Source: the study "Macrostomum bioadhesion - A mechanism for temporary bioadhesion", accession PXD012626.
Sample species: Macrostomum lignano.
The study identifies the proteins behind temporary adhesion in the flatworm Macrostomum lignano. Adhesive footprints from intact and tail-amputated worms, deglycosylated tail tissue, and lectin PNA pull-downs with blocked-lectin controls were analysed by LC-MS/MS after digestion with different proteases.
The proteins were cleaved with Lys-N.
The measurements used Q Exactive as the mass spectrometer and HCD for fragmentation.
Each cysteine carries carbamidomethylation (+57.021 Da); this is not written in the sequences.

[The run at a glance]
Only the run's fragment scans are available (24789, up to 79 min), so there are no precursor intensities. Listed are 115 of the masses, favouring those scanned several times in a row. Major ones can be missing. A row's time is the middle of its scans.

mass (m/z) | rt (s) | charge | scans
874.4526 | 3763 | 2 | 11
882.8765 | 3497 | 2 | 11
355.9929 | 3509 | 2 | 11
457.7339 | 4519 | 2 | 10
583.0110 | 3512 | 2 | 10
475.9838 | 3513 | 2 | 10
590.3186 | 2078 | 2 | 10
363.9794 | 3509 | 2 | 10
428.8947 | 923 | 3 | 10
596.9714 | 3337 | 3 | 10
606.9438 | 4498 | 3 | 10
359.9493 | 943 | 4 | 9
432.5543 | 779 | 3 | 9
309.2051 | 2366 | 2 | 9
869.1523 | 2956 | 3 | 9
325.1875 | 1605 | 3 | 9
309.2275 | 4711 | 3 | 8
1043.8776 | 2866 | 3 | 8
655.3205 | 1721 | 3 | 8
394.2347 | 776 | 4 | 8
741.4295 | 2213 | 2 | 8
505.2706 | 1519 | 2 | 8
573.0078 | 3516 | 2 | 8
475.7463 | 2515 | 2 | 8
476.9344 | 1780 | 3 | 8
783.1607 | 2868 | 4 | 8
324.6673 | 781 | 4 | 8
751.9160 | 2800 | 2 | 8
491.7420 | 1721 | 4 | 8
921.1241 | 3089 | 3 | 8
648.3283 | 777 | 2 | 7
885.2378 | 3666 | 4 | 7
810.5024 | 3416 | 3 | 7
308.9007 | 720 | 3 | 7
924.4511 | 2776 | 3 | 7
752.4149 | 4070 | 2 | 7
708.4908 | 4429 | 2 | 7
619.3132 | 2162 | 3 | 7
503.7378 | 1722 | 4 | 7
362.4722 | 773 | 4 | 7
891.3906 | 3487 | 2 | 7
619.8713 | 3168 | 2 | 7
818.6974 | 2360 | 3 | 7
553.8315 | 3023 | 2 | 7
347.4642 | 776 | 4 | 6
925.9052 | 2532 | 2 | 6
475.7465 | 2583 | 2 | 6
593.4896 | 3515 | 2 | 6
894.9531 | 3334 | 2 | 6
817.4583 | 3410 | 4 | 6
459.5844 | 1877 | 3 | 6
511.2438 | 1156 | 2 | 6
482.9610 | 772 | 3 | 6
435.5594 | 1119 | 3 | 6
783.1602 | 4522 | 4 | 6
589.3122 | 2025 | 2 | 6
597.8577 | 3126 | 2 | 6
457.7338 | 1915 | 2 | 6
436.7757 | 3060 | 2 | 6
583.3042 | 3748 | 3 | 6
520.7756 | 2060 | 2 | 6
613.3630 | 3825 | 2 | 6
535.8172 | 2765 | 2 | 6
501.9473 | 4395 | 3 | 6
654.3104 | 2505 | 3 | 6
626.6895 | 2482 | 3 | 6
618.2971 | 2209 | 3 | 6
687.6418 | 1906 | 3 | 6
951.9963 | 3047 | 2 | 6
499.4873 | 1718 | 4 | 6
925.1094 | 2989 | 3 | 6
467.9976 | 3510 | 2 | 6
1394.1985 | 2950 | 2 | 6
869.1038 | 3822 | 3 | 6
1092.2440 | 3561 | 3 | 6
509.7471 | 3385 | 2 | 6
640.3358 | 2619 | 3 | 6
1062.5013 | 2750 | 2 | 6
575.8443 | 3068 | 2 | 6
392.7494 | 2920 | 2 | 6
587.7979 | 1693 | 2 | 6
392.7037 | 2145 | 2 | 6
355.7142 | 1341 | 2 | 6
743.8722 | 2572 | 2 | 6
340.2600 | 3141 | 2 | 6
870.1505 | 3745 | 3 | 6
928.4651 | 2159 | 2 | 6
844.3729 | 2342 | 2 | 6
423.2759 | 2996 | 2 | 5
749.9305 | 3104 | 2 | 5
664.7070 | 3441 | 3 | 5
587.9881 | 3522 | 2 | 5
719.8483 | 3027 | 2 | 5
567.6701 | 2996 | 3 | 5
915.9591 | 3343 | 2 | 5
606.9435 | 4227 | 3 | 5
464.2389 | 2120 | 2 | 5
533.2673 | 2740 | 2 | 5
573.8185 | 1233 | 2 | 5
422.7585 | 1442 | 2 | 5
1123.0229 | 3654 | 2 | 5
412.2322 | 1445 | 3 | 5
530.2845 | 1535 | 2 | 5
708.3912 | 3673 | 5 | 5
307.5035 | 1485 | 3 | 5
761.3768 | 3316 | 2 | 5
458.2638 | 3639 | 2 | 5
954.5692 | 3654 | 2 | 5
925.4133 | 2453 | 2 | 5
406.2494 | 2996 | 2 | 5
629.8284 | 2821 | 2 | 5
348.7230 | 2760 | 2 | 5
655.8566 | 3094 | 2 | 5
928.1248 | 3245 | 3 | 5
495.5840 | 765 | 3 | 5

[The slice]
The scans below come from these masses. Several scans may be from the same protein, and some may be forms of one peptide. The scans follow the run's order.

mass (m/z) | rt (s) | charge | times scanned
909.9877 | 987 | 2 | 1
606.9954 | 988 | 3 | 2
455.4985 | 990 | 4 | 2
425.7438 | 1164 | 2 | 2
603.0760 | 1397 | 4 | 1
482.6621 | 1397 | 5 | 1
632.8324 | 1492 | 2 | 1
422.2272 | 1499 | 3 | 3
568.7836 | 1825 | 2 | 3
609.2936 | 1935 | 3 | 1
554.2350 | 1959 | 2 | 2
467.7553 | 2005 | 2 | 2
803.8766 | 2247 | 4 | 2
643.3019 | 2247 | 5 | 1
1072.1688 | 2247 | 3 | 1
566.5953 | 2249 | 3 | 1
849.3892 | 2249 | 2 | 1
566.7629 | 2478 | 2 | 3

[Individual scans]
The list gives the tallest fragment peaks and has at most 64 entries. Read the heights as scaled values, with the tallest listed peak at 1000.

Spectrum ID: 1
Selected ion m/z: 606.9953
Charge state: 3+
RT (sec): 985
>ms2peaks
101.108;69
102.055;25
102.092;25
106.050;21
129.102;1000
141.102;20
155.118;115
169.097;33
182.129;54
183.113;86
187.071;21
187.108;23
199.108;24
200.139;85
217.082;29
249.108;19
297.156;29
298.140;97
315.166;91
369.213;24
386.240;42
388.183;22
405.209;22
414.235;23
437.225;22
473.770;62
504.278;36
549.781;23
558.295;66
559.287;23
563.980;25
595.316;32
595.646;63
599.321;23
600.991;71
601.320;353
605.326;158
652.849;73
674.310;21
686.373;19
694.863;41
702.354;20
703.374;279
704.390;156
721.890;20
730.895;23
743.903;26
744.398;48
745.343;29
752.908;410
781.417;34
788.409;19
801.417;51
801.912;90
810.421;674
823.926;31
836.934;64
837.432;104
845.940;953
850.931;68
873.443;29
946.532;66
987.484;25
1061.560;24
Proposed peptides:
- KADVTSRDGGKVTVRTE | 0.99
Assignments:
249.108: y2+
405.209: y3+
504.278: y4+
605.326: y5+
704.390: y6+
946.532: y9+
473.770: y9++
1061.560: y10+
652.849: y12++
703.374: y13++
752.908: y14++
810.421: y15++
845.940: y16++
200.139: b2+
315.166: b3+
414.235: b4+
873.443: b8+
437.225: b8++
987.484: b10+
558.295: b11++
388.183: y3-NH3+
694.863: y13-NH3++
743.903: y14-H2O++
744.398: y14-NH3++
801.417: y15-H2O++
801.912: y15-NH3++
836.934: y16-H2O++
837.432: y16-NH3++
182.129: b2-H2O+
183.113: b2-NH3+
297.156: b3-H2O+
298.140: b3-NH3+
199.108: b4-NH3++
549.781: b11-NH3++
599.321: b12-NH3++
101.108: a1+
386.240: a4+
600.991: precursor-H2O+++
601.320: precursor-NH3+++
187.071: int. AD
102.055: immonium E

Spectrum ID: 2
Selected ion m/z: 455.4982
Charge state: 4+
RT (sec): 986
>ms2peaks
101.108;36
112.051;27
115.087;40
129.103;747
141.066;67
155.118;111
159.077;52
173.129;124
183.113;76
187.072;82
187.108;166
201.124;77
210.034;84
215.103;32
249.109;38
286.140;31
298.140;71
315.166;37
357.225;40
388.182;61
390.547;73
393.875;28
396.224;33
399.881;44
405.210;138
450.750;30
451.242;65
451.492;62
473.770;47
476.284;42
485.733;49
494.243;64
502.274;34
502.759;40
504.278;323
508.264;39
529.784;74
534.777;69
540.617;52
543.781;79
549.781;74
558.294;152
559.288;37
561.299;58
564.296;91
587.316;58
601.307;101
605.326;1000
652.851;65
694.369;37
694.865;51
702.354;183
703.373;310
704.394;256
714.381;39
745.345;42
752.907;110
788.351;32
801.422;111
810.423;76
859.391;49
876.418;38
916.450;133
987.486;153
Same neutral mass as scan 1, in a different charge state and at about the same time. The peaks in common include that scan's y4+, y5+, y6+, y9++, y12++, y13++, y14++ and y15++.
Proposed peptides:
- KADVTSRDGGKVTVRTE | 0.99
Assignments:
249.109: y2+
405.210: y3+
504.278: y4+
605.326: y5+
704.394: y6+
473.770: y9++
652.851: y12++
703.373: y13++
752.907: y14++
502.274: y14+++
810.423: y15++
540.617: y15+++
564.296: y16+++
315.166: b3+
987.486: b10+
494.243: b10++
558.294: b11++
388.182: y3-NH3+
587.316: y5-H2O+
694.369: y13-H2O++
694.865: y13-NH3++
801.422: y15-H2O++
183.113: b2-NH3+
298.140: b3-NH3+
396.224: b4-H2O+
485.733: b10-NH3++
549.781: b11-NH3++
101.108: a1+
451.242: precursor-NH3++++
159.077: int. AD-CO
173.129: int. VT-CO
187.072: int. AD
187.108: int. DV-CO
201.124: int. VT
215.103: int. DV
286.140: int. ADV
357.225: int. TVR
451.492: precursor-NH3++++ iso1

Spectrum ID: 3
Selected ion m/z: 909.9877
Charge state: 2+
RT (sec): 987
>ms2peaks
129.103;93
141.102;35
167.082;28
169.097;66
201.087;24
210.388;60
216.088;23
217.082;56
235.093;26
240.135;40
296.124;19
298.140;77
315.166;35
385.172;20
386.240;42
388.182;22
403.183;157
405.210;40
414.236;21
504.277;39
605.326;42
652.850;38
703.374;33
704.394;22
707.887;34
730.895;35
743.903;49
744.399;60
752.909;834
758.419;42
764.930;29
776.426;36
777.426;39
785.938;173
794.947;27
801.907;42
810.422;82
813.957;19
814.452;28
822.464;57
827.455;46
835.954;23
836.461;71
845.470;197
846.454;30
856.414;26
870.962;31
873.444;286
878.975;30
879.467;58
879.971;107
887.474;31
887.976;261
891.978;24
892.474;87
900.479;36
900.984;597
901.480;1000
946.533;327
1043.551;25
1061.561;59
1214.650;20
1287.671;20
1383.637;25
The same neutral mass as scan 2, in a different charge state and at about the same time. Shared peaks include scan 2's y3+, y4+, y5+, y6+, y12++, y13++, y14++ and y15++.
Proposed peptides:
- KADVTSRDGGKVTVRTE | 0.99
Assignments:
405.210: y3+
504.277: y4+
605.326: y5+
704.394: y6+
946.533: y9+
1061.561: y10+
652.850: y12++
703.374: y13++
752.909: y14++
810.422: y15++
315.166: b3+
414.236: b4+
758.419: b7+
873.444: b8+
1214.650: b12+
707.887: b14++
785.938: b15++
836.461: b16++
388.182: y3-NH3+
1043.551: y10-H2O+
1287.671: y12-NH3+
743.903: y14-H2O++
744.399: y14-NH3++
801.907: y15-NH3++
298.140: b3-NH3+
856.414: b8-NH3+
777.426: b15-NH3++
827.455: b16-H2O++
386.240: a4+
900.984: precursor-H2O++
901.480: precursor-NH3++
403.183: int. DVTS

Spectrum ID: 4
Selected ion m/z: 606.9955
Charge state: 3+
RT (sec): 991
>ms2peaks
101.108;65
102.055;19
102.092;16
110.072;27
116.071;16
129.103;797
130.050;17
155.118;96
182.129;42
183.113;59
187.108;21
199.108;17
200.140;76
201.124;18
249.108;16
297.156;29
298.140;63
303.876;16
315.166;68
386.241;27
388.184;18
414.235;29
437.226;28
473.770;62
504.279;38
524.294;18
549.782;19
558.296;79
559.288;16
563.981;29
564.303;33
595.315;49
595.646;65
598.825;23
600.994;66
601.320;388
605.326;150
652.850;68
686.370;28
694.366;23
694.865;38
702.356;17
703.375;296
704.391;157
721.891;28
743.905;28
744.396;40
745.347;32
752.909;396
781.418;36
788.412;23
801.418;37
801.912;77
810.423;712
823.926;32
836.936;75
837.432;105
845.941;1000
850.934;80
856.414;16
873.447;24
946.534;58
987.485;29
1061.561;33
Same precursor as scan 1 and at about the same time. Recurring here: that scan's y9+, y9++, y10+, y12++, y13++, y14++, y15++ and y16++.
Proposed peptides:
- KADVTSRDGGKVTVRTE | 0.99
Assignments:
249.108: y2+
504.279: y4+
605.326: y5+
704.391: y6+
946.534: y9+
473.770: y9++
1061.561: y10+
652.850: y12++
703.375: y13++
752.909: y14++
810.423: y15++
845.941: y16++
200.140: b2+
315.166: b3+
414.235: b4+
873.447: b8+
437.226: b8++
987.485: b10+
558.296: b11++
130.050: y1-H2O+
388.184: y3-NH3+
694.366: y13-H2O++
694.865: y13-NH3++
743.905: y14-H2O++
744.396: y14-NH3++
801.418: y15-H2O++
801.912: y15-NH3++
836.936: y16-H2O++
837.432: y16-NH3++
182.129: b2-H2O+
183.113: b2-NH3+
297.156: b3-H2O+
298.140: b3-NH3+
199.108: b4-NH3++
856.414: b8-NH3+
549.782: b11-NH3++
598.825: b12-H2O++
101.108: a1+
386.241: a4+
600.994: precursor-H2O+++
601.320: precursor-NH3+++
201.124: int. VT
102.055: immonium E

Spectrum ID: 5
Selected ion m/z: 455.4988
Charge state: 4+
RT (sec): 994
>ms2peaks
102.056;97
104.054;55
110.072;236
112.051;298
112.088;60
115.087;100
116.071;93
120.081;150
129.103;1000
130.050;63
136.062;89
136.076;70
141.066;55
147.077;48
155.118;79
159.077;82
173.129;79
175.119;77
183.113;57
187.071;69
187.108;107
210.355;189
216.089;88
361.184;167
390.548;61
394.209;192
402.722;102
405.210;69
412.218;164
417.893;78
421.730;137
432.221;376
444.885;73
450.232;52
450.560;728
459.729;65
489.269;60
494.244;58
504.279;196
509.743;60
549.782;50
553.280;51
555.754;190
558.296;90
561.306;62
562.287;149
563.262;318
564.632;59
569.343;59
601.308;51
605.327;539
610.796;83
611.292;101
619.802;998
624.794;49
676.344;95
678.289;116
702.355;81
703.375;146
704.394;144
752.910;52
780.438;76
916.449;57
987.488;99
Same neutral mass as scan 4, at another charge and at about the same time. Shared peaks include that scan's b10+, b11++, y4+, y5+, y6+, y13++ and y14++.
Proposed peptides:
- KADVTSRDGGKVTVRTE | 0.90
Assignments:
405.210: y3+
504.279: y4+
605.327: y5+
704.394: y6+
703.375: y13++
752.910: y14++
987.488: b10+
494.244: b10++
558.296: b11++
130.050: y1-H2O+
183.113: b2-NH3+
549.782: b11-NH3++
102.056: immonium E
112.088: immonium R-NH3
Looks chimeric with: KKRFEDMAARD (3+), giving y3+ 361.184, y4+ 432.221, y5+ 563.262, y6+ 678.289

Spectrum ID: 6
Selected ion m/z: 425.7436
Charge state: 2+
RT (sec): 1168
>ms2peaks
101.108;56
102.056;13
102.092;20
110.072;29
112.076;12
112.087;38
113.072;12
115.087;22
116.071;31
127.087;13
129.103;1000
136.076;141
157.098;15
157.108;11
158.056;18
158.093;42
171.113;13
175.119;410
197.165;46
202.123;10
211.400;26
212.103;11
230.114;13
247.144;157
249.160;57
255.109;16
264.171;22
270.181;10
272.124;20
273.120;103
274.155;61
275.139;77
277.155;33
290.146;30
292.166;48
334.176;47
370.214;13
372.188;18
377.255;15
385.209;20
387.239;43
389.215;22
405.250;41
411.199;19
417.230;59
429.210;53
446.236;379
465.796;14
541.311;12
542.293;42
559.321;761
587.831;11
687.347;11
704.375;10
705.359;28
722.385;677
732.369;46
Proposed peptides:
- KYLGVDR | 0.99
Assignments:
175.119: y1+
290.146: y2+
389.215: y3+
446.236: y4+
559.321: y5+
722.385: y6+
292.166: b2+
405.250: b3+
157.108: y1-H2O+
158.093: y1-NH3+
273.120: y2-NH3+
372.188: y3-NH3+
429.210: y4-NH3+
541.311: y5-H2O+
542.293: y5-NH3+
704.375: y6-H2O+
705.359: y6-NH3+
274.155: b2-H2O+
275.139: b2-NH3+
387.239: b3-H2O+
101.108: a1+
264.171: a2+
377.255: a3+
417.230: precursor-NH3++
129.103: int. GV-CO
157.098: int. GV
171.113: int. LG
249.160: int. YL-CO
270.181: int. LGV
272.124: int. GVD
277.155: int. YL
334.176: int. YLG
385.209: int. LGVD
112.087: immonium R-NH3
136.076: immonium Y

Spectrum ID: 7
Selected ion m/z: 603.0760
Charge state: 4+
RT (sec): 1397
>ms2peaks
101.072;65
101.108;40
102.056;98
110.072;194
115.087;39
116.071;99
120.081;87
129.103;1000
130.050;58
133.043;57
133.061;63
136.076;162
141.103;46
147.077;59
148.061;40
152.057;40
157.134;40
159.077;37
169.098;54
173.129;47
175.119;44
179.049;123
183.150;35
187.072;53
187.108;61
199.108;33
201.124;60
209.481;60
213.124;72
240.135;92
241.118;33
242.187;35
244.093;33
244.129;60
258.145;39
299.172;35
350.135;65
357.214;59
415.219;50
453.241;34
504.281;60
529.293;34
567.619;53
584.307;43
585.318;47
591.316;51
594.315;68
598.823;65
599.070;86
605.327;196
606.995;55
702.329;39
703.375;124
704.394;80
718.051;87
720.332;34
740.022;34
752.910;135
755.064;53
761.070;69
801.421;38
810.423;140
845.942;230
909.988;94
Relative to scan 5, the neutral mass is about 590.31 Da heavier. Shared peaks include scan 5's y4+, y5+, y6+, y13++ and y14++.
Proposed peptides:
- KEGYIKADVTSRDGGKVTVRTE | 0.99
Assignments:
148.061: y1+
504.281: y4+
605.327: y5+
704.394: y6+
703.375: y13++
752.910: y14++
810.423: y15++
845.942: y16++
909.988: y17++
606.995: y17+++
718.051: y20+++
761.070: y21+++
258.145: b2+
591.316: b5+
453.241: b8++
130.050: y1-H2O+
244.129: y4-NH3++
801.421: y15-H2O++
240.135: b2-H2O+
241.118: b2-NH3+
101.108: a1+
598.823: precursor-NH3++++
350.135: int. EGY
102.056: immonium E
136.076: immonium Y
599.070: precursor-NH3++++ iso1

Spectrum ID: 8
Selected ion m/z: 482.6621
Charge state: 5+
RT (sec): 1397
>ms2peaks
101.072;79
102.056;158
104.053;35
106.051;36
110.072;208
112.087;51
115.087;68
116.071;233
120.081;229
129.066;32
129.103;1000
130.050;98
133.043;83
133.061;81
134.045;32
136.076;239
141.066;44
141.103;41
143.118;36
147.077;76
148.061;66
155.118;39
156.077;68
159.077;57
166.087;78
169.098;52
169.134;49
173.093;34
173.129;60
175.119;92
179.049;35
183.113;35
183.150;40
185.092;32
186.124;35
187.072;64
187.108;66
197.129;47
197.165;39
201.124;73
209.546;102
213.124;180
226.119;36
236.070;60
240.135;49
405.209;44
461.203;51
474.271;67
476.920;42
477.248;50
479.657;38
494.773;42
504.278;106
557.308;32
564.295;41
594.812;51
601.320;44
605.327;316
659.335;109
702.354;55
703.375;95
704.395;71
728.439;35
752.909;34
The same neutral mass as scan 7, at another charge and at about the same time. Recurring here: scan 7's y1+, y4+, y5+, y6+, y13++ and y14++.
Proposed peptides:
- KEGYIKADVTSRDGGKVTVRTE | 0.90
Assignments:
148.061: y1+
405.209: y3+
504.278: y4+
605.327: y5+
704.395: y6+
703.375: y13++
752.909: y14++
564.295: y16+++
130.050: y1-H2O+
240.135: b2-H2O+
461.203: b4-NH3+
102.056: immonium E
112.087: immonium R-NH3
136.076: immonium Y

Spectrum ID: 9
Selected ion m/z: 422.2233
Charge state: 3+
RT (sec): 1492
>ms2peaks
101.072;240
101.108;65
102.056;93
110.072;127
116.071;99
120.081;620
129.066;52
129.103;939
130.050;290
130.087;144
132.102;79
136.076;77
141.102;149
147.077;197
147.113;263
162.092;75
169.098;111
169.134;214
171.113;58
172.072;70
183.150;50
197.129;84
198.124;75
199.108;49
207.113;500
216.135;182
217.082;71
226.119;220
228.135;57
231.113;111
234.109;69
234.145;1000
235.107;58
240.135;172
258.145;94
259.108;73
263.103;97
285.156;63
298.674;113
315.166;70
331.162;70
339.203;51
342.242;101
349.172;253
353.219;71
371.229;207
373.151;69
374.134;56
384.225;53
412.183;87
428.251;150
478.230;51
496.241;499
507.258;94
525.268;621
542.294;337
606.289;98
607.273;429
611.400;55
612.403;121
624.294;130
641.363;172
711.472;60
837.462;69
Proposed peptides:
- KEIGNVQFDSK | 0.99
Assignments:
147.113: y1+
234.145: y2+
349.172: y3+
496.241: y4+
624.294: y5+
258.145: b2+
371.229: b3+
428.251: b4+
542.294: b5+
641.363: b6+
129.103: y1-H2O+
130.087: y1-NH3+
216.135: y2-H2O+
331.162: y3-H2O+
478.230: y4-H2O+
606.289: y5-H2O+
607.273: y5-NH3+
240.135: b2-H2O+
353.219: b3-H2O+
525.268: b5-NH3+
507.258: b9-H2O++
101.108: a1+
171.113: int. IG
172.072: int. GN
228.135: int. VQ
235.107: int. FD-CO
263.103: int. FD
285.156: int. IGN
384.225: int. IGNV
101.072: immonium Q
102.056: immonium E
120.081: immonium F

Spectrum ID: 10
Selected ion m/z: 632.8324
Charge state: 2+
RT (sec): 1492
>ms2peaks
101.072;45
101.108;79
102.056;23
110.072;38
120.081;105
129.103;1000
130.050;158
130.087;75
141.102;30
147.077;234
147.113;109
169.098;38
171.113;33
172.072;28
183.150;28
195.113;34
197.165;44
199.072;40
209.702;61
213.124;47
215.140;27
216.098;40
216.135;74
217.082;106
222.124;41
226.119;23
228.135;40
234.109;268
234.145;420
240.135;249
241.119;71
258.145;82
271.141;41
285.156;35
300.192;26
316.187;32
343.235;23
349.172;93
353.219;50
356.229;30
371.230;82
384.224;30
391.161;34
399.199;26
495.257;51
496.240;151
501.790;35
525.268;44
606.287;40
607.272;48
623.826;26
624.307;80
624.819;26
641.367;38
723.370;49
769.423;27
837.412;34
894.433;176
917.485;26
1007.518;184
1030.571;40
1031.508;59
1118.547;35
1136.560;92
The same neutral mass as scan 9, in a different charge state and at about the same time. The peaks in common include scan 9's b2+, b3+, b6+, y1+, y2+, y3+ and y4+.
Proposed peptides:
- KEIGNVQFDSK | 0.99
Assignments:
147.113: y1+
234.145: y2+
349.172: y3+
496.240: y4+
723.370: y6+
837.412: y7+
894.433: y8+
1007.518: y9+
1136.560: y10+
258.145: b2+
371.230: b3+
641.367: b6+
769.423: b7+
1031.508: b9+
1118.547: b10+
129.103: y1-H2O+
130.087: y1-NH3+
216.135: y2-H2O+
606.287: y5-H2O+
607.272: y5-NH3+
495.257: y9-H2O++
240.135: b2-H2O+
241.119: b2-NH3+
353.219: b3-H2O+
525.268: b5-NH3+
101.108: a1+
343.235: a3+
623.826: precursor-H2O++
171.113: int. IG
172.072: int. GN
228.135: int. VQ
271.141: int. GNV
285.156: int. IGN
384.224: int. IGNV
391.161: int. QFD
399.199: int. GNVQ
101.072: immonium Q
102.056: immonium E
120.081: immonium F

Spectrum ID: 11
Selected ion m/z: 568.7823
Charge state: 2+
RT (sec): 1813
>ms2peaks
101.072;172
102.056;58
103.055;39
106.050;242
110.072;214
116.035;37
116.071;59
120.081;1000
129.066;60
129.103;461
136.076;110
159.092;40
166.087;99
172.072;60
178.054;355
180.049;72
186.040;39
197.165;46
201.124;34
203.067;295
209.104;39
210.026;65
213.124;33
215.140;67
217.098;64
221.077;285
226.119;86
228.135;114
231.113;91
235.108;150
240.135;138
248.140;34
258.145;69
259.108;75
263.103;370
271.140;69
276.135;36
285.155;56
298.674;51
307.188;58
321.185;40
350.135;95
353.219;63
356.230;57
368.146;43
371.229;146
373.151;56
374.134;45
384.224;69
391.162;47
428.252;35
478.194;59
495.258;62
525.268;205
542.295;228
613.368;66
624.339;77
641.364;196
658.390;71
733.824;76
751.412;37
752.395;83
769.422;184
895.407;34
Against scan 9, this peptide measures about 128.10 Da lighter. The peaks in common include scan 9's b2+, b3+, b4+, b5+ and b6+. Shifted by that mass: that scan's y2+ to 106.050 (y1+ here), y3+ to 221.077 (y2+ here), y4+ to 368.146 (y3+ here).
Proposed peptides:
- KEIGNVQFDS | 0.99
Assignments:
106.050: y1+
221.077: y2+
368.146: y3+
258.145: b2+
371.229: b3+
428.252: b4+
542.295: b5+
641.364: b6+
321.185: b6++
769.422: b7+
203.067: y2-H2O+
350.135: y3-H2O+
478.194: y4-H2O+
240.135: b2-H2O+
353.219: b3-H2O+
525.268: b5-NH3+
624.339: b6-NH3+
751.412: b7-H2O+
752.395: b7-NH3+
613.368: a6+
172.072: int. GN
228.135: int. VQ
235.108: int. FD-CO
248.140: int. QF-CO
263.103: int. FD
271.140: int. GNV
276.135: int. QF
285.155: int. IGN
384.224: int. IGNV
391.162: int. QFD
101.072: immonium Q
102.056: immonium E
120.081: immonium F

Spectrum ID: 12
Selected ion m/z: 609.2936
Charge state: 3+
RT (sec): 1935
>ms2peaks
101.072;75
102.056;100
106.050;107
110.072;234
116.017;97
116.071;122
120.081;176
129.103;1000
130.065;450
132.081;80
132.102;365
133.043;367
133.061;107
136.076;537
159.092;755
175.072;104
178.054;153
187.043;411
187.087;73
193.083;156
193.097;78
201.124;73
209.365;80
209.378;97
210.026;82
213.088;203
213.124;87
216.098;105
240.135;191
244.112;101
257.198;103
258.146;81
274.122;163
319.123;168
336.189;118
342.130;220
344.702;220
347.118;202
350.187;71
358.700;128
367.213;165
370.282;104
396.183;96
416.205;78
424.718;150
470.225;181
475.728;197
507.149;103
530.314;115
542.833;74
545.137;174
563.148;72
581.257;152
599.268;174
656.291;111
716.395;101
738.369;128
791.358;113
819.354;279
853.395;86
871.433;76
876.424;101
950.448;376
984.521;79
Proposed peptides:
- KKICWCPDEKEGYI | 0.99
Assignments:
132.102: y1+
738.369: y6+
853.395: y7+
950.448: y8+
475.728: y8++
257.198: b2+
129.103: b2++
370.282: b3+
530.314: b4+
716.395: b5+
358.700: b5++
876.424: b6+
350.187: b5-NH3++
342.130: int. PDE
470.225: int. PDEK
507.149: int. CWC
599.268: int. PDEKE
656.291: int. PDEKEG
102.056: immonium E
133.043: immonium C(cam)
136.076: immonium Y
159.092: immonium W

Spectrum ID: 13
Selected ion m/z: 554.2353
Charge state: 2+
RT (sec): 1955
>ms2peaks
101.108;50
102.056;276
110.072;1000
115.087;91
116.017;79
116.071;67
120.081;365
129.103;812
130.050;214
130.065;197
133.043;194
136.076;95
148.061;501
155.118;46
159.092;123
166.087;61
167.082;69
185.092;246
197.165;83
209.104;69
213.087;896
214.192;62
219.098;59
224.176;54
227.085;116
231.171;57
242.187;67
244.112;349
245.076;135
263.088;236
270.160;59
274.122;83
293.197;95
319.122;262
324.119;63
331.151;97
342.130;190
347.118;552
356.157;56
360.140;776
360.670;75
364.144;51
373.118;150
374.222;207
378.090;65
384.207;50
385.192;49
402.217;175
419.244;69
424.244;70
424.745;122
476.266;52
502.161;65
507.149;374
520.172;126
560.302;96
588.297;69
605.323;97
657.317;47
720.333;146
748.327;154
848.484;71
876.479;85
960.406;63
Proposed peptides:
- KICWCPDE | 0.99
Assignments:
148.061: y1+
263.088: y2+
360.140: y3+
520.172: y4+
242.187: b2+
402.217: b3+
588.297: b4+
748.327: b5+
960.406: b7+
130.050: y1-H2O+
245.076: y2-H2O+
342.130: y3-H2O+
502.161: y4-H2O+
224.176: b2-H2O+
384.207: b3-H2O+
385.192: b3-NH3+
101.108: a1+
214.192: a2+
374.222: a3+
560.302: a4+
720.333: a5+
373.118: int. CPD
507.149: int. CWC
102.056: immonium E
133.043: immonium C(cam)
159.092: immonium W

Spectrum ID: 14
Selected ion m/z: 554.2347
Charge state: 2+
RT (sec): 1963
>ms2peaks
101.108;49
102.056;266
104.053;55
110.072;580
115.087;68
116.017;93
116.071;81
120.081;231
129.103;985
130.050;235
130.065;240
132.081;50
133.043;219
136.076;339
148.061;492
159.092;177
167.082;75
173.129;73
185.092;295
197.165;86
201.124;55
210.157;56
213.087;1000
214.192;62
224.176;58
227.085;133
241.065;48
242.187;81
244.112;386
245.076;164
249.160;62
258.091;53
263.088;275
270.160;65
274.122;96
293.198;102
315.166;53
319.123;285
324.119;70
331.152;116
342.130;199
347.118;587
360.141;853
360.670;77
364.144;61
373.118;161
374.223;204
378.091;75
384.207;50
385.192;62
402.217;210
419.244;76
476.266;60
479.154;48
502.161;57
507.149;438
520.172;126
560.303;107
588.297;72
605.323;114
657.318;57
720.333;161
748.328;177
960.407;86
The same precursor as scan 13 and at about the same time. The peaks in common include that scan's b3+, b4+, b5+, b7+, y1+, y2+, y3+ and y4+.
Proposed peptides:
- KICWCPDE | 0.99
Assignments:
148.061: y1+
263.088: y2+
360.141: y3+
520.172: y4+
242.187: b2+
402.217: b3+
588.297: b4+
748.328: b5+
960.407: b7+
130.050: y1-H2O+
245.076: y2-H2O+
342.130: y3-H2O+
502.161: y4-H2O+
224.176: b2-H2O+
384.207: b3-H2O+
385.192: b3-NH3+
101.108: a1+
214.192: a2+
374.223: a3+
560.303: a4+
720.333: a5+
373.118: int. CPD
507.149: int. CWC
102.056: immonium E
133.043: immonium C(cam)
159.092: immonium W

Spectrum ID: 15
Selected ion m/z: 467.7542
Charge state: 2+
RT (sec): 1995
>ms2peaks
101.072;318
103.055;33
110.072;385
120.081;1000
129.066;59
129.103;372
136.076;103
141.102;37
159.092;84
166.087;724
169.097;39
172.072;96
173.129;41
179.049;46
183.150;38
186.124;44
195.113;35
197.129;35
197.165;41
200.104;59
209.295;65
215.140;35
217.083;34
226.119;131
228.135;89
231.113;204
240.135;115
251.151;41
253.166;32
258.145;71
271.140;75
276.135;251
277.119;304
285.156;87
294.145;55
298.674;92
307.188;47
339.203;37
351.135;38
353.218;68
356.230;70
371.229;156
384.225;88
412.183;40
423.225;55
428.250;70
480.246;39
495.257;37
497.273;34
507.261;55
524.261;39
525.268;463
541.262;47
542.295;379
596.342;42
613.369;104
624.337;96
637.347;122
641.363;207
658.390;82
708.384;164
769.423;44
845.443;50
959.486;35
Compared with scan 11, the neutral mass is about 202.06 Da lighter. Shared peaks include scan 11's b2+, b3+, b4+, b5+, b6+ and b7+. Shifted by that mass: scan 11's y3+ to 166.087 (y1+ here).
Proposed peptides:
- KEIGNVQF | 0.99
Assignments:
166.087: y1+
294.145: y2+
507.261: y4+
258.145: b2+
371.229: b3+
428.250: b4+
542.295: b5+
641.363: b6+
769.423: b7+
276.135: y2-H2O+
277.119: y2-NH3+
240.135: b2-H2O+
353.218: b3-H2O+
525.268: b5-NH3+
624.337: b6-NH3+
613.369: a6+
172.072: int. GN
228.135: int. VQ
271.140: int. GNV
285.156: int. IGN
384.225: int. IGNV
101.072: immonium Q
120.081: immonium F

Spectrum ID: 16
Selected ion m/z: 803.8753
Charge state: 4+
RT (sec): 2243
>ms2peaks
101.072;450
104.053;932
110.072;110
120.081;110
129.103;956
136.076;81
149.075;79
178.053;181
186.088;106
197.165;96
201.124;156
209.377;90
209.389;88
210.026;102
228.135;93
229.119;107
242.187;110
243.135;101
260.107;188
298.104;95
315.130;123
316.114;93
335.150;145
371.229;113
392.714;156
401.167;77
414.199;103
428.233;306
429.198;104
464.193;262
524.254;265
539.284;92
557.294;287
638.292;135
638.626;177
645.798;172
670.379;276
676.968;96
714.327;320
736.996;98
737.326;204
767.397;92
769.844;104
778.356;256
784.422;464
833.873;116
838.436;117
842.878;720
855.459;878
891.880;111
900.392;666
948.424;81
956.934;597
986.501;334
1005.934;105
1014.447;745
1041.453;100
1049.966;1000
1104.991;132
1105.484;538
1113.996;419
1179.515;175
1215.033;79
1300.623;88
Proposed peptides:
- KLEADINAMQADLDEQHNEVRQAEERC | 0.99
Assignments:
335.150: y2+
464.193: y3+
524.254: y8++
645.798: y10++
714.327: y11++
778.356: y12++
842.878: y13++
900.392: y14++
956.934: y15++
638.292: y15+++
1014.447: y16++
1049.966: y17++
1113.996: y18++
1179.515: y19++
1215.033: y20++
242.187: b2+
371.229: b3+
557.294: b5+
670.379: b6+
784.422: b7+
392.714: b7++
855.459: b8+
428.233: b8++
986.501: b9+
1300.623: b12+
769.844: y12-NH3++
833.873: y13-H2O++
891.880: y14-NH3++
1005.934: y16-NH3++
1041.453: y17-NH3++
1104.991: y18-H2O++
1105.484: y18-NH3++
539.284: b5-H2O+
767.397: b7-NH3+
838.436: b8-NH3+
186.088: int. NA
201.124: int. DI-CO
228.135: int. IN
229.119: int. DI
243.135: int. LE
260.107: int. MQ
298.104: int. EAD-H2O
315.130: int. QAD
316.114: int. EAD
414.199: int. ADIN
429.198: int. LEAD
101.072: immonium Q
104.053: immonium M
110.072: immonium H
638.626: y15+++ iso1

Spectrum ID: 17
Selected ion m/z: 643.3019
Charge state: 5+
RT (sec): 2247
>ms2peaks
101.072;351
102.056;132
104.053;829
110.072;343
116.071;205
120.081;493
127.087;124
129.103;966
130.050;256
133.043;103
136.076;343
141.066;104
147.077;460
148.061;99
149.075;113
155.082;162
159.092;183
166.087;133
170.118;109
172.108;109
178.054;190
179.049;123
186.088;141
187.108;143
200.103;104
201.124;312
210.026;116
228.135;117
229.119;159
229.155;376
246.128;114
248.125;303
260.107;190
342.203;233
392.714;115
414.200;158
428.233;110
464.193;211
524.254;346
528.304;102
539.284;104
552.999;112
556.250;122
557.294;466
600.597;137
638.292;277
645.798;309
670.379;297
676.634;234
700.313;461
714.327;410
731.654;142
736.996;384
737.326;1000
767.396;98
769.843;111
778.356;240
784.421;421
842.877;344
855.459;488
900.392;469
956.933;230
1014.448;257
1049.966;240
The same neutral mass as scan 16, at another charge and at about the same time. Recurring here: that scan's y11++, y12++, y13++, y14++, y15++, y15+++, y16++ and y17++.
Proposed peptides:
- KLEADINAMQADLDEQHNEVRQAEERC | 0.99
Assignments:
179.049: y1+
464.193: y3+
524.254: y8++
645.798: y10++
714.327: y11++
778.356: y12++
842.877: y13++
900.392: y14++
600.597: y14+++
956.933: y15++
638.292: y15+++
1014.448: y16++
676.634: y16+++
1049.966: y17++
700.313: y17+++
557.294: b5+
670.379: b6+
784.421: b7+
392.714: b7++
855.459: b8+
428.233: b8++
769.843: y12-NH3++
539.284: b5-H2O+
767.396: b7-NH3+
172.108: int. QA-CO
186.088: int. NA
200.103: int. QA
201.124: int. DI-CO
228.135: int. IN
229.119: int. DI
260.107: int. MQ
414.200: int. ADIN
101.072: immonium Q
102.056: immonium E
104.053: immonium M
110.072: immonium H
133.043: immonium C(cam)

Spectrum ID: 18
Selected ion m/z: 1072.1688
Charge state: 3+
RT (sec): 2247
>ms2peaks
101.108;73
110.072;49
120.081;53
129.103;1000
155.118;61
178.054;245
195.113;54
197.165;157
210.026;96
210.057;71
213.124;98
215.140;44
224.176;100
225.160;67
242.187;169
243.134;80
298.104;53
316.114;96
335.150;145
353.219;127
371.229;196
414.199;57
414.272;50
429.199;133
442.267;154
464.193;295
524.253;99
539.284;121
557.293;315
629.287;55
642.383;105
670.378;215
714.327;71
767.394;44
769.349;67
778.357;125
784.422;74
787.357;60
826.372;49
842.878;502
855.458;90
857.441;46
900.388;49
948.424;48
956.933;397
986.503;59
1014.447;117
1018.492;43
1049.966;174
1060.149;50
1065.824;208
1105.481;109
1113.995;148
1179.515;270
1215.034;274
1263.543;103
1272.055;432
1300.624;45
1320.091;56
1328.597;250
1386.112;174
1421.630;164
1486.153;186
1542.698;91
Proposed peptides:
- KLEADINAMQADLDEQHNEVRQAEERC at M+2 | 0.99
Assignments:
335.150: y2+
464.193: y3+
524.253: y8++
714.327: y11++
778.357: y12++
842.878: y13++
900.388: y14++
956.933: y15++
1014.447: y16++
1049.966: y17++
1113.995: y18++
1179.515: y19++
1215.034: y20++
1272.055: y21++
1328.597: y22++
1386.112: y23++
1421.630: y24++
1486.153: y25++
1542.698: y26++
242.187: b2+
371.229: b3+
442.267: b4+
557.293: b5+
670.378: b6+
784.422: b7+
855.458: b8+
986.503: b9+
1300.624: b12+
769.349: y12-H2O++
1105.481: y18-NH3++
1263.543: y21-NH3++
1320.091: y22-NH3++
224.176: b2-H2O+
225.160: b2-NH3+
353.219: b3-H2O+
213.124: b4-NH3++
539.284: b5-H2O+
767.394: b7-NH3+
101.108: a1+
414.272: a4+
642.383: a6+
1065.824: precursor-NH3+++
215.140: int. LE-CO
243.134: int. LE
298.104: int. EAD-H2O
316.114: int. EAD
414.199: int. ADIN
429.199: int. LEAD
110.072: immonium H

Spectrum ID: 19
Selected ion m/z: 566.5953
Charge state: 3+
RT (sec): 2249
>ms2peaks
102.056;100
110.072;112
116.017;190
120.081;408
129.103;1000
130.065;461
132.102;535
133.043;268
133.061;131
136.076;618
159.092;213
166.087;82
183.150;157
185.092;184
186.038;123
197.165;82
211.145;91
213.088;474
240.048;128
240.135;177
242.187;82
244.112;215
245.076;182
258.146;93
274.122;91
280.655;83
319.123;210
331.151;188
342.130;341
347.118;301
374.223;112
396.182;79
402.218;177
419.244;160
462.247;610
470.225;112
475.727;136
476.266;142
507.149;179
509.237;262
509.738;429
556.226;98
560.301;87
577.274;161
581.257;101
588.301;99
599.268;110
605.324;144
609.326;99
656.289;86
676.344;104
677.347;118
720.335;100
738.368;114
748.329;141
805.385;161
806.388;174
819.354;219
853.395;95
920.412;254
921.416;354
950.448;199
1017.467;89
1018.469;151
Relative to scan 12, this peptide measures about 128.09 Da lighter. Shared peaks include that scan's y1+, y6+, y7+, y8+ and y8++. Moved by the same mass: that scan's b3+ to 242.187 (b2+ here), b4+ to 402.218 (b3+ here), b5+ to 588.301 (b4+ here), b6+ to 748.329 (b5+ here).
Proposed peptides:
- KICWCPDEKEGYI | 0.99
Assignments:
132.102: y1+
609.326: y5+
738.368: y6+
853.395: y7+
950.448: y8+
475.727: y8++
242.187: b2+
402.218: b3+
588.301: b4+
748.329: b5+
374.223: a3+
560.301: a4+
720.335: a5+
342.130: int. PDE
470.225: int. PDEK
507.149: int. CWC
599.268: int. PDEKE
656.289: int. PDEKEG
102.056: immonium E
133.043: immonium C(cam)
136.076: immonium Y
159.092: immonium W

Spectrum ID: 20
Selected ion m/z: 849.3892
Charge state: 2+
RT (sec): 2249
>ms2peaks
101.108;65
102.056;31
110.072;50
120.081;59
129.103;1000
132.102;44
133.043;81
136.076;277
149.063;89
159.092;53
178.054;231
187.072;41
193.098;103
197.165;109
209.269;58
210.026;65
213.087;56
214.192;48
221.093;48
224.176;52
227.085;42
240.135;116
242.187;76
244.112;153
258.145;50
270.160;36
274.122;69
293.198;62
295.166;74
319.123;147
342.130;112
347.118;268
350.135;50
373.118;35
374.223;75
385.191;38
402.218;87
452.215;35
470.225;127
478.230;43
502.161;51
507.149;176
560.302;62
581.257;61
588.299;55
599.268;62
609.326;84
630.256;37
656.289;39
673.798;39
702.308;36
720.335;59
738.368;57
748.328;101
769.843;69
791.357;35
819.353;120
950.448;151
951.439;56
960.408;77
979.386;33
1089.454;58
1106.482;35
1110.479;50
The same neutral mass as scan 19, at another charge and at about the same time. The peaks in common include scan 19's b2+, b3+, b4+, b5+, y1+, y5+, y6+ and y8+.
Proposed peptides:
- KICWCPDEKEGYI | 0.99
Assignments:
132.102: y1+
295.166: y2+
609.326: y5+
738.368: y6+
950.448: y8+
1110.479: y9+
242.187: b2+
402.218: b3+
588.299: b4+
748.328: b5+
960.408: b7+
1089.454: b8+
673.798: b10++
702.308: b11++
224.176: b2-H2O+
385.191: b3-NH3+
101.108: a1+
214.192: a2+
374.223: a3+
560.302: a4+
720.335: a5+
342.130: int. PDE
350.135: int. EGY
373.118: int. CPD
470.225: int. PDEK
478.230: int. KEGY
502.161: int. CPDE
507.149: int. CWC
599.268: int. PDEKE
656.289: int. PDEKEG
102.056: immonium E
133.043: immonium C(cam)
136.076: immonium Y
159.092: immonium W

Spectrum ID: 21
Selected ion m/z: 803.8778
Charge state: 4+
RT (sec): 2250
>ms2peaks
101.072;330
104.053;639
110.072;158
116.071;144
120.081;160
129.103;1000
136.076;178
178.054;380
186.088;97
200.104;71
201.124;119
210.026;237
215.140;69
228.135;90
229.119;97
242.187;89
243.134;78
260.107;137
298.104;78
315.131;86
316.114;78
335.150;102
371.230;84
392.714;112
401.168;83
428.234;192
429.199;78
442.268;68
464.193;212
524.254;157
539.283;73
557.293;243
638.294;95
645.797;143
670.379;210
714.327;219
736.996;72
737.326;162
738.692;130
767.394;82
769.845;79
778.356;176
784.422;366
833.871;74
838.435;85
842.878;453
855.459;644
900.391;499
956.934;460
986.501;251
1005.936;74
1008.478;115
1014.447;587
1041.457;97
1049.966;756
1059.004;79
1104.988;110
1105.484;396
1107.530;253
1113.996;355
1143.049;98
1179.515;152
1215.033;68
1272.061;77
The same neutral mass as scan 17, in a different charge state and at about the same time. The peaks in common include scan 17's y11++, y12++, y13++, y14++, y15++, y15+++, y16++ and y17++.
Proposed peptides:
- KLEADINAMQADLDEQHNEVRQAEERC | 0.99
Assignments:
335.150: y2+
464.193: y3+
524.254: y8++
645.797: y10++
714.327: y11++
778.356: y12++
842.878: y13++
900.391: y14++
956.934: y15++
638.294: y15+++
1014.447: y16++
1049.966: y17++
1113.996: y18++
1179.515: y19++
1215.033: y20++
1272.061: y21++
242.187: b2+
371.230: b3+
442.268: b4+
557.293: b5+
670.379: b6+
784.422: b7+
392.714: b7++
855.459: b8+
428.234: b8++
986.501: b9+
769.845: y12-NH3++
833.871: y13-H2O++
1005.936: y16-NH3++
1041.457: y17-NH3++
1104.988: y18-H2O++
1105.484: y18-NH3++
539.283: b5-H2O+
767.394: b7-NH3+
838.435: b8-NH3+
186.088: int. NA
200.104: int. QA
201.124: int. DI-CO
215.140: int. LE-CO
228.135: int. IN
229.119: int. DI
243.134: int. LE
260.107: int. MQ
298.104: int. EAD-H2O
315.131: int. QAD
316.114: int. EAD
429.199: int. LEAD
101.072: immonium Q
104.053: immonium M
110.072: immonium H

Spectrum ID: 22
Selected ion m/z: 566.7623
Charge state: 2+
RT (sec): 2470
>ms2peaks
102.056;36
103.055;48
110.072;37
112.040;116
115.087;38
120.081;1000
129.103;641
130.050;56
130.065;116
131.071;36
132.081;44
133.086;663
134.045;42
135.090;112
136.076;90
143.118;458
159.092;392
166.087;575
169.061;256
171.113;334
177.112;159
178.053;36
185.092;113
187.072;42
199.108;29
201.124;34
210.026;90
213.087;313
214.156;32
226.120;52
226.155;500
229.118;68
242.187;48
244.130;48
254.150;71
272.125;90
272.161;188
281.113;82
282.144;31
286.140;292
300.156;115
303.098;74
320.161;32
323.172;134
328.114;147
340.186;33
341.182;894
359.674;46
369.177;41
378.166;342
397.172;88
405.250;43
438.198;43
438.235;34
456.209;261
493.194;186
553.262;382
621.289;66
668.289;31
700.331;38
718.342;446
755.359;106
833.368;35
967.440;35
Proposed peptides:
- [Acetyl]-SGLDPKDPDF | 0.99
Assignments:
166.087: y1+
281.113: y2+
378.166: y3+
493.194: y4+
621.289: y5+
718.342: y6+
359.674: y6++
833.368: y7+
130.050: b1+
187.072: b2+
300.156: b3+
755.359: b7+
967.440: b9+
700.331: y6-H2O+
169.061: b2-H2O+
282.144: b3-H2O+
397.172: b4-H2O+
369.177: b7-H2O++
102.056: a1+
272.161: a3+
286.140: int. GLD
328.114: int. DPD
341.182: int. DPK
438.235: int. PKDP
456.209: int. DPKD
553.262: int. PKDPD
120.081: immonium F

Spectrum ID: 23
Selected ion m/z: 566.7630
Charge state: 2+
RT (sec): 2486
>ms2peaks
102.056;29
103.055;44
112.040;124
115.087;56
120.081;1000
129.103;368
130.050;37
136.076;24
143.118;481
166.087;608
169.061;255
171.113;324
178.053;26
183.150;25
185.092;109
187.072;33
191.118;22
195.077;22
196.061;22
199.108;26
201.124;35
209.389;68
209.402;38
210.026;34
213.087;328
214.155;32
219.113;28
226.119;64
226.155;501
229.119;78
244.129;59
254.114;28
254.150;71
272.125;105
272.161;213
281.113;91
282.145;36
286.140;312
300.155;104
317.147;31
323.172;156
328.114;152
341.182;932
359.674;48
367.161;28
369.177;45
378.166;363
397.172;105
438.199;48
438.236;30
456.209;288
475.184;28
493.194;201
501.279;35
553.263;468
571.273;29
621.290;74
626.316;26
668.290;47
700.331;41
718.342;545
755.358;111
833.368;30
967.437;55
Same precursor as scan 22 and at about the same time. Recurring here: that scan's y1+, y2+, y3+, y4+, y5+, y6+, y6++ and y7+.
Proposed peptides:
- [Acetyl]-SGLDPKDPDF | 0.99
Assignments:
166.087: y1+
281.113: y2+
378.166: y3+
493.194: y4+
621.290: y5+
718.342: y6+
359.674: y6++
833.368: y7+
130.050: b1+
187.072: b2+
300.155: b3+
755.358: b7+
967.437: b9+
475.184: y4-H2O+
700.331: y6-H2O+
169.061: b2-H2O+
282.145: b3-H2O+
397.172: b4-H2O+
369.177: b7-H2O++
102.056: a1+
272.161: a3+
143.118: int. GL-CO
171.113: int. GL
185.092: int. DP-CO
201.124: int. LD-CO
213.087: int. DP
226.155: int. PK
229.119: int. LD
244.129: int. KD
286.140: int. GLD
328.114: int. DPD
341.182: int. DPK
438.236: int. PKDP
456.209: int. DPKD
553.263: int. PKDPD
120.081: immonium F

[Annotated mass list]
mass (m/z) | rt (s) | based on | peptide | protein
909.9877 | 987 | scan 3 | KADVTSRDGGKVTVRTE | Paramyosin (A0A1I8JI03)
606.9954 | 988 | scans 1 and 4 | KADVTSRDGGKVTVRTE | Paramyosin (A0A1I8JI03)
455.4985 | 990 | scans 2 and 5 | KADVTSRDGGKVTVRTE | Paramyosin (A0A1I8JI03)
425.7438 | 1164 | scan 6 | KYLGVDR | Paramyosin (A0A1I8JI03)
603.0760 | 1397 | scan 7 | KEGYIKADVTSRDGGKVTVRTE | Paramyosin (A0A1I8JI03)
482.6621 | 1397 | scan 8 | KEGYIKADVTSRDGGKVTVRTE | Paramyosin (A0A1I8JI03)
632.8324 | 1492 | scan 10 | KEIGNVQFDSK | Paramyosin (A0A1I8JI03)
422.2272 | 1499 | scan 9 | KEIGNVQFDSK | Paramyosin (A0A1I8JI03)
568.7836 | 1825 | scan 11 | KEIGNVQFDS | Paramyosin (A0A1I8JI03)
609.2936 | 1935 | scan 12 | KKICWCPDEKEGYI | Paramyosin (A0A1I8JI03)
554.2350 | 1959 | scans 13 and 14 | KICWCPDE | Paramyosin (A0A1I8JI03)
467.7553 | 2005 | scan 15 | KEIGNVQF | Paramyosin (A0A1I8JI03)
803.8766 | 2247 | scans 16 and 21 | KLEADINAMQADLDEQHNEVRQAEERC | a variant or close relative of Paramyosin (A0A1I8JI03)
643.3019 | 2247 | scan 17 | KLEADINAMQADLDEQHNEVRQAEERC | a variant or close relative of Paramyosin (A0A1I8JI03)
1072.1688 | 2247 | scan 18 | KLEADINAMQADLDEQHNEVRQAEERC at M+2 | a variant or close relative of Paramyosin (A0A1I8JI03)
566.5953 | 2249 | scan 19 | KICWCPDEKEGYI | Paramyosin (A0A1I8JI03)
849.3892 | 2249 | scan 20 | KICWCPDEKEGYI | Paramyosin (A0A1I8JI03)
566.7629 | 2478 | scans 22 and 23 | [Acetyl]-SGLDPKDPDF | Paramyosin (A0A1I8JI03)

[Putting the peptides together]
- Scans 1, 2, 3, 4, 5, 6, 7, 8, 9, 10, 11, 12, 13, 14, 15, 16, 17, 18, 19, 20, 21, 22 and 23: 11 peptides of Paramyosin (A0A1I8JI03) or of its close relatives.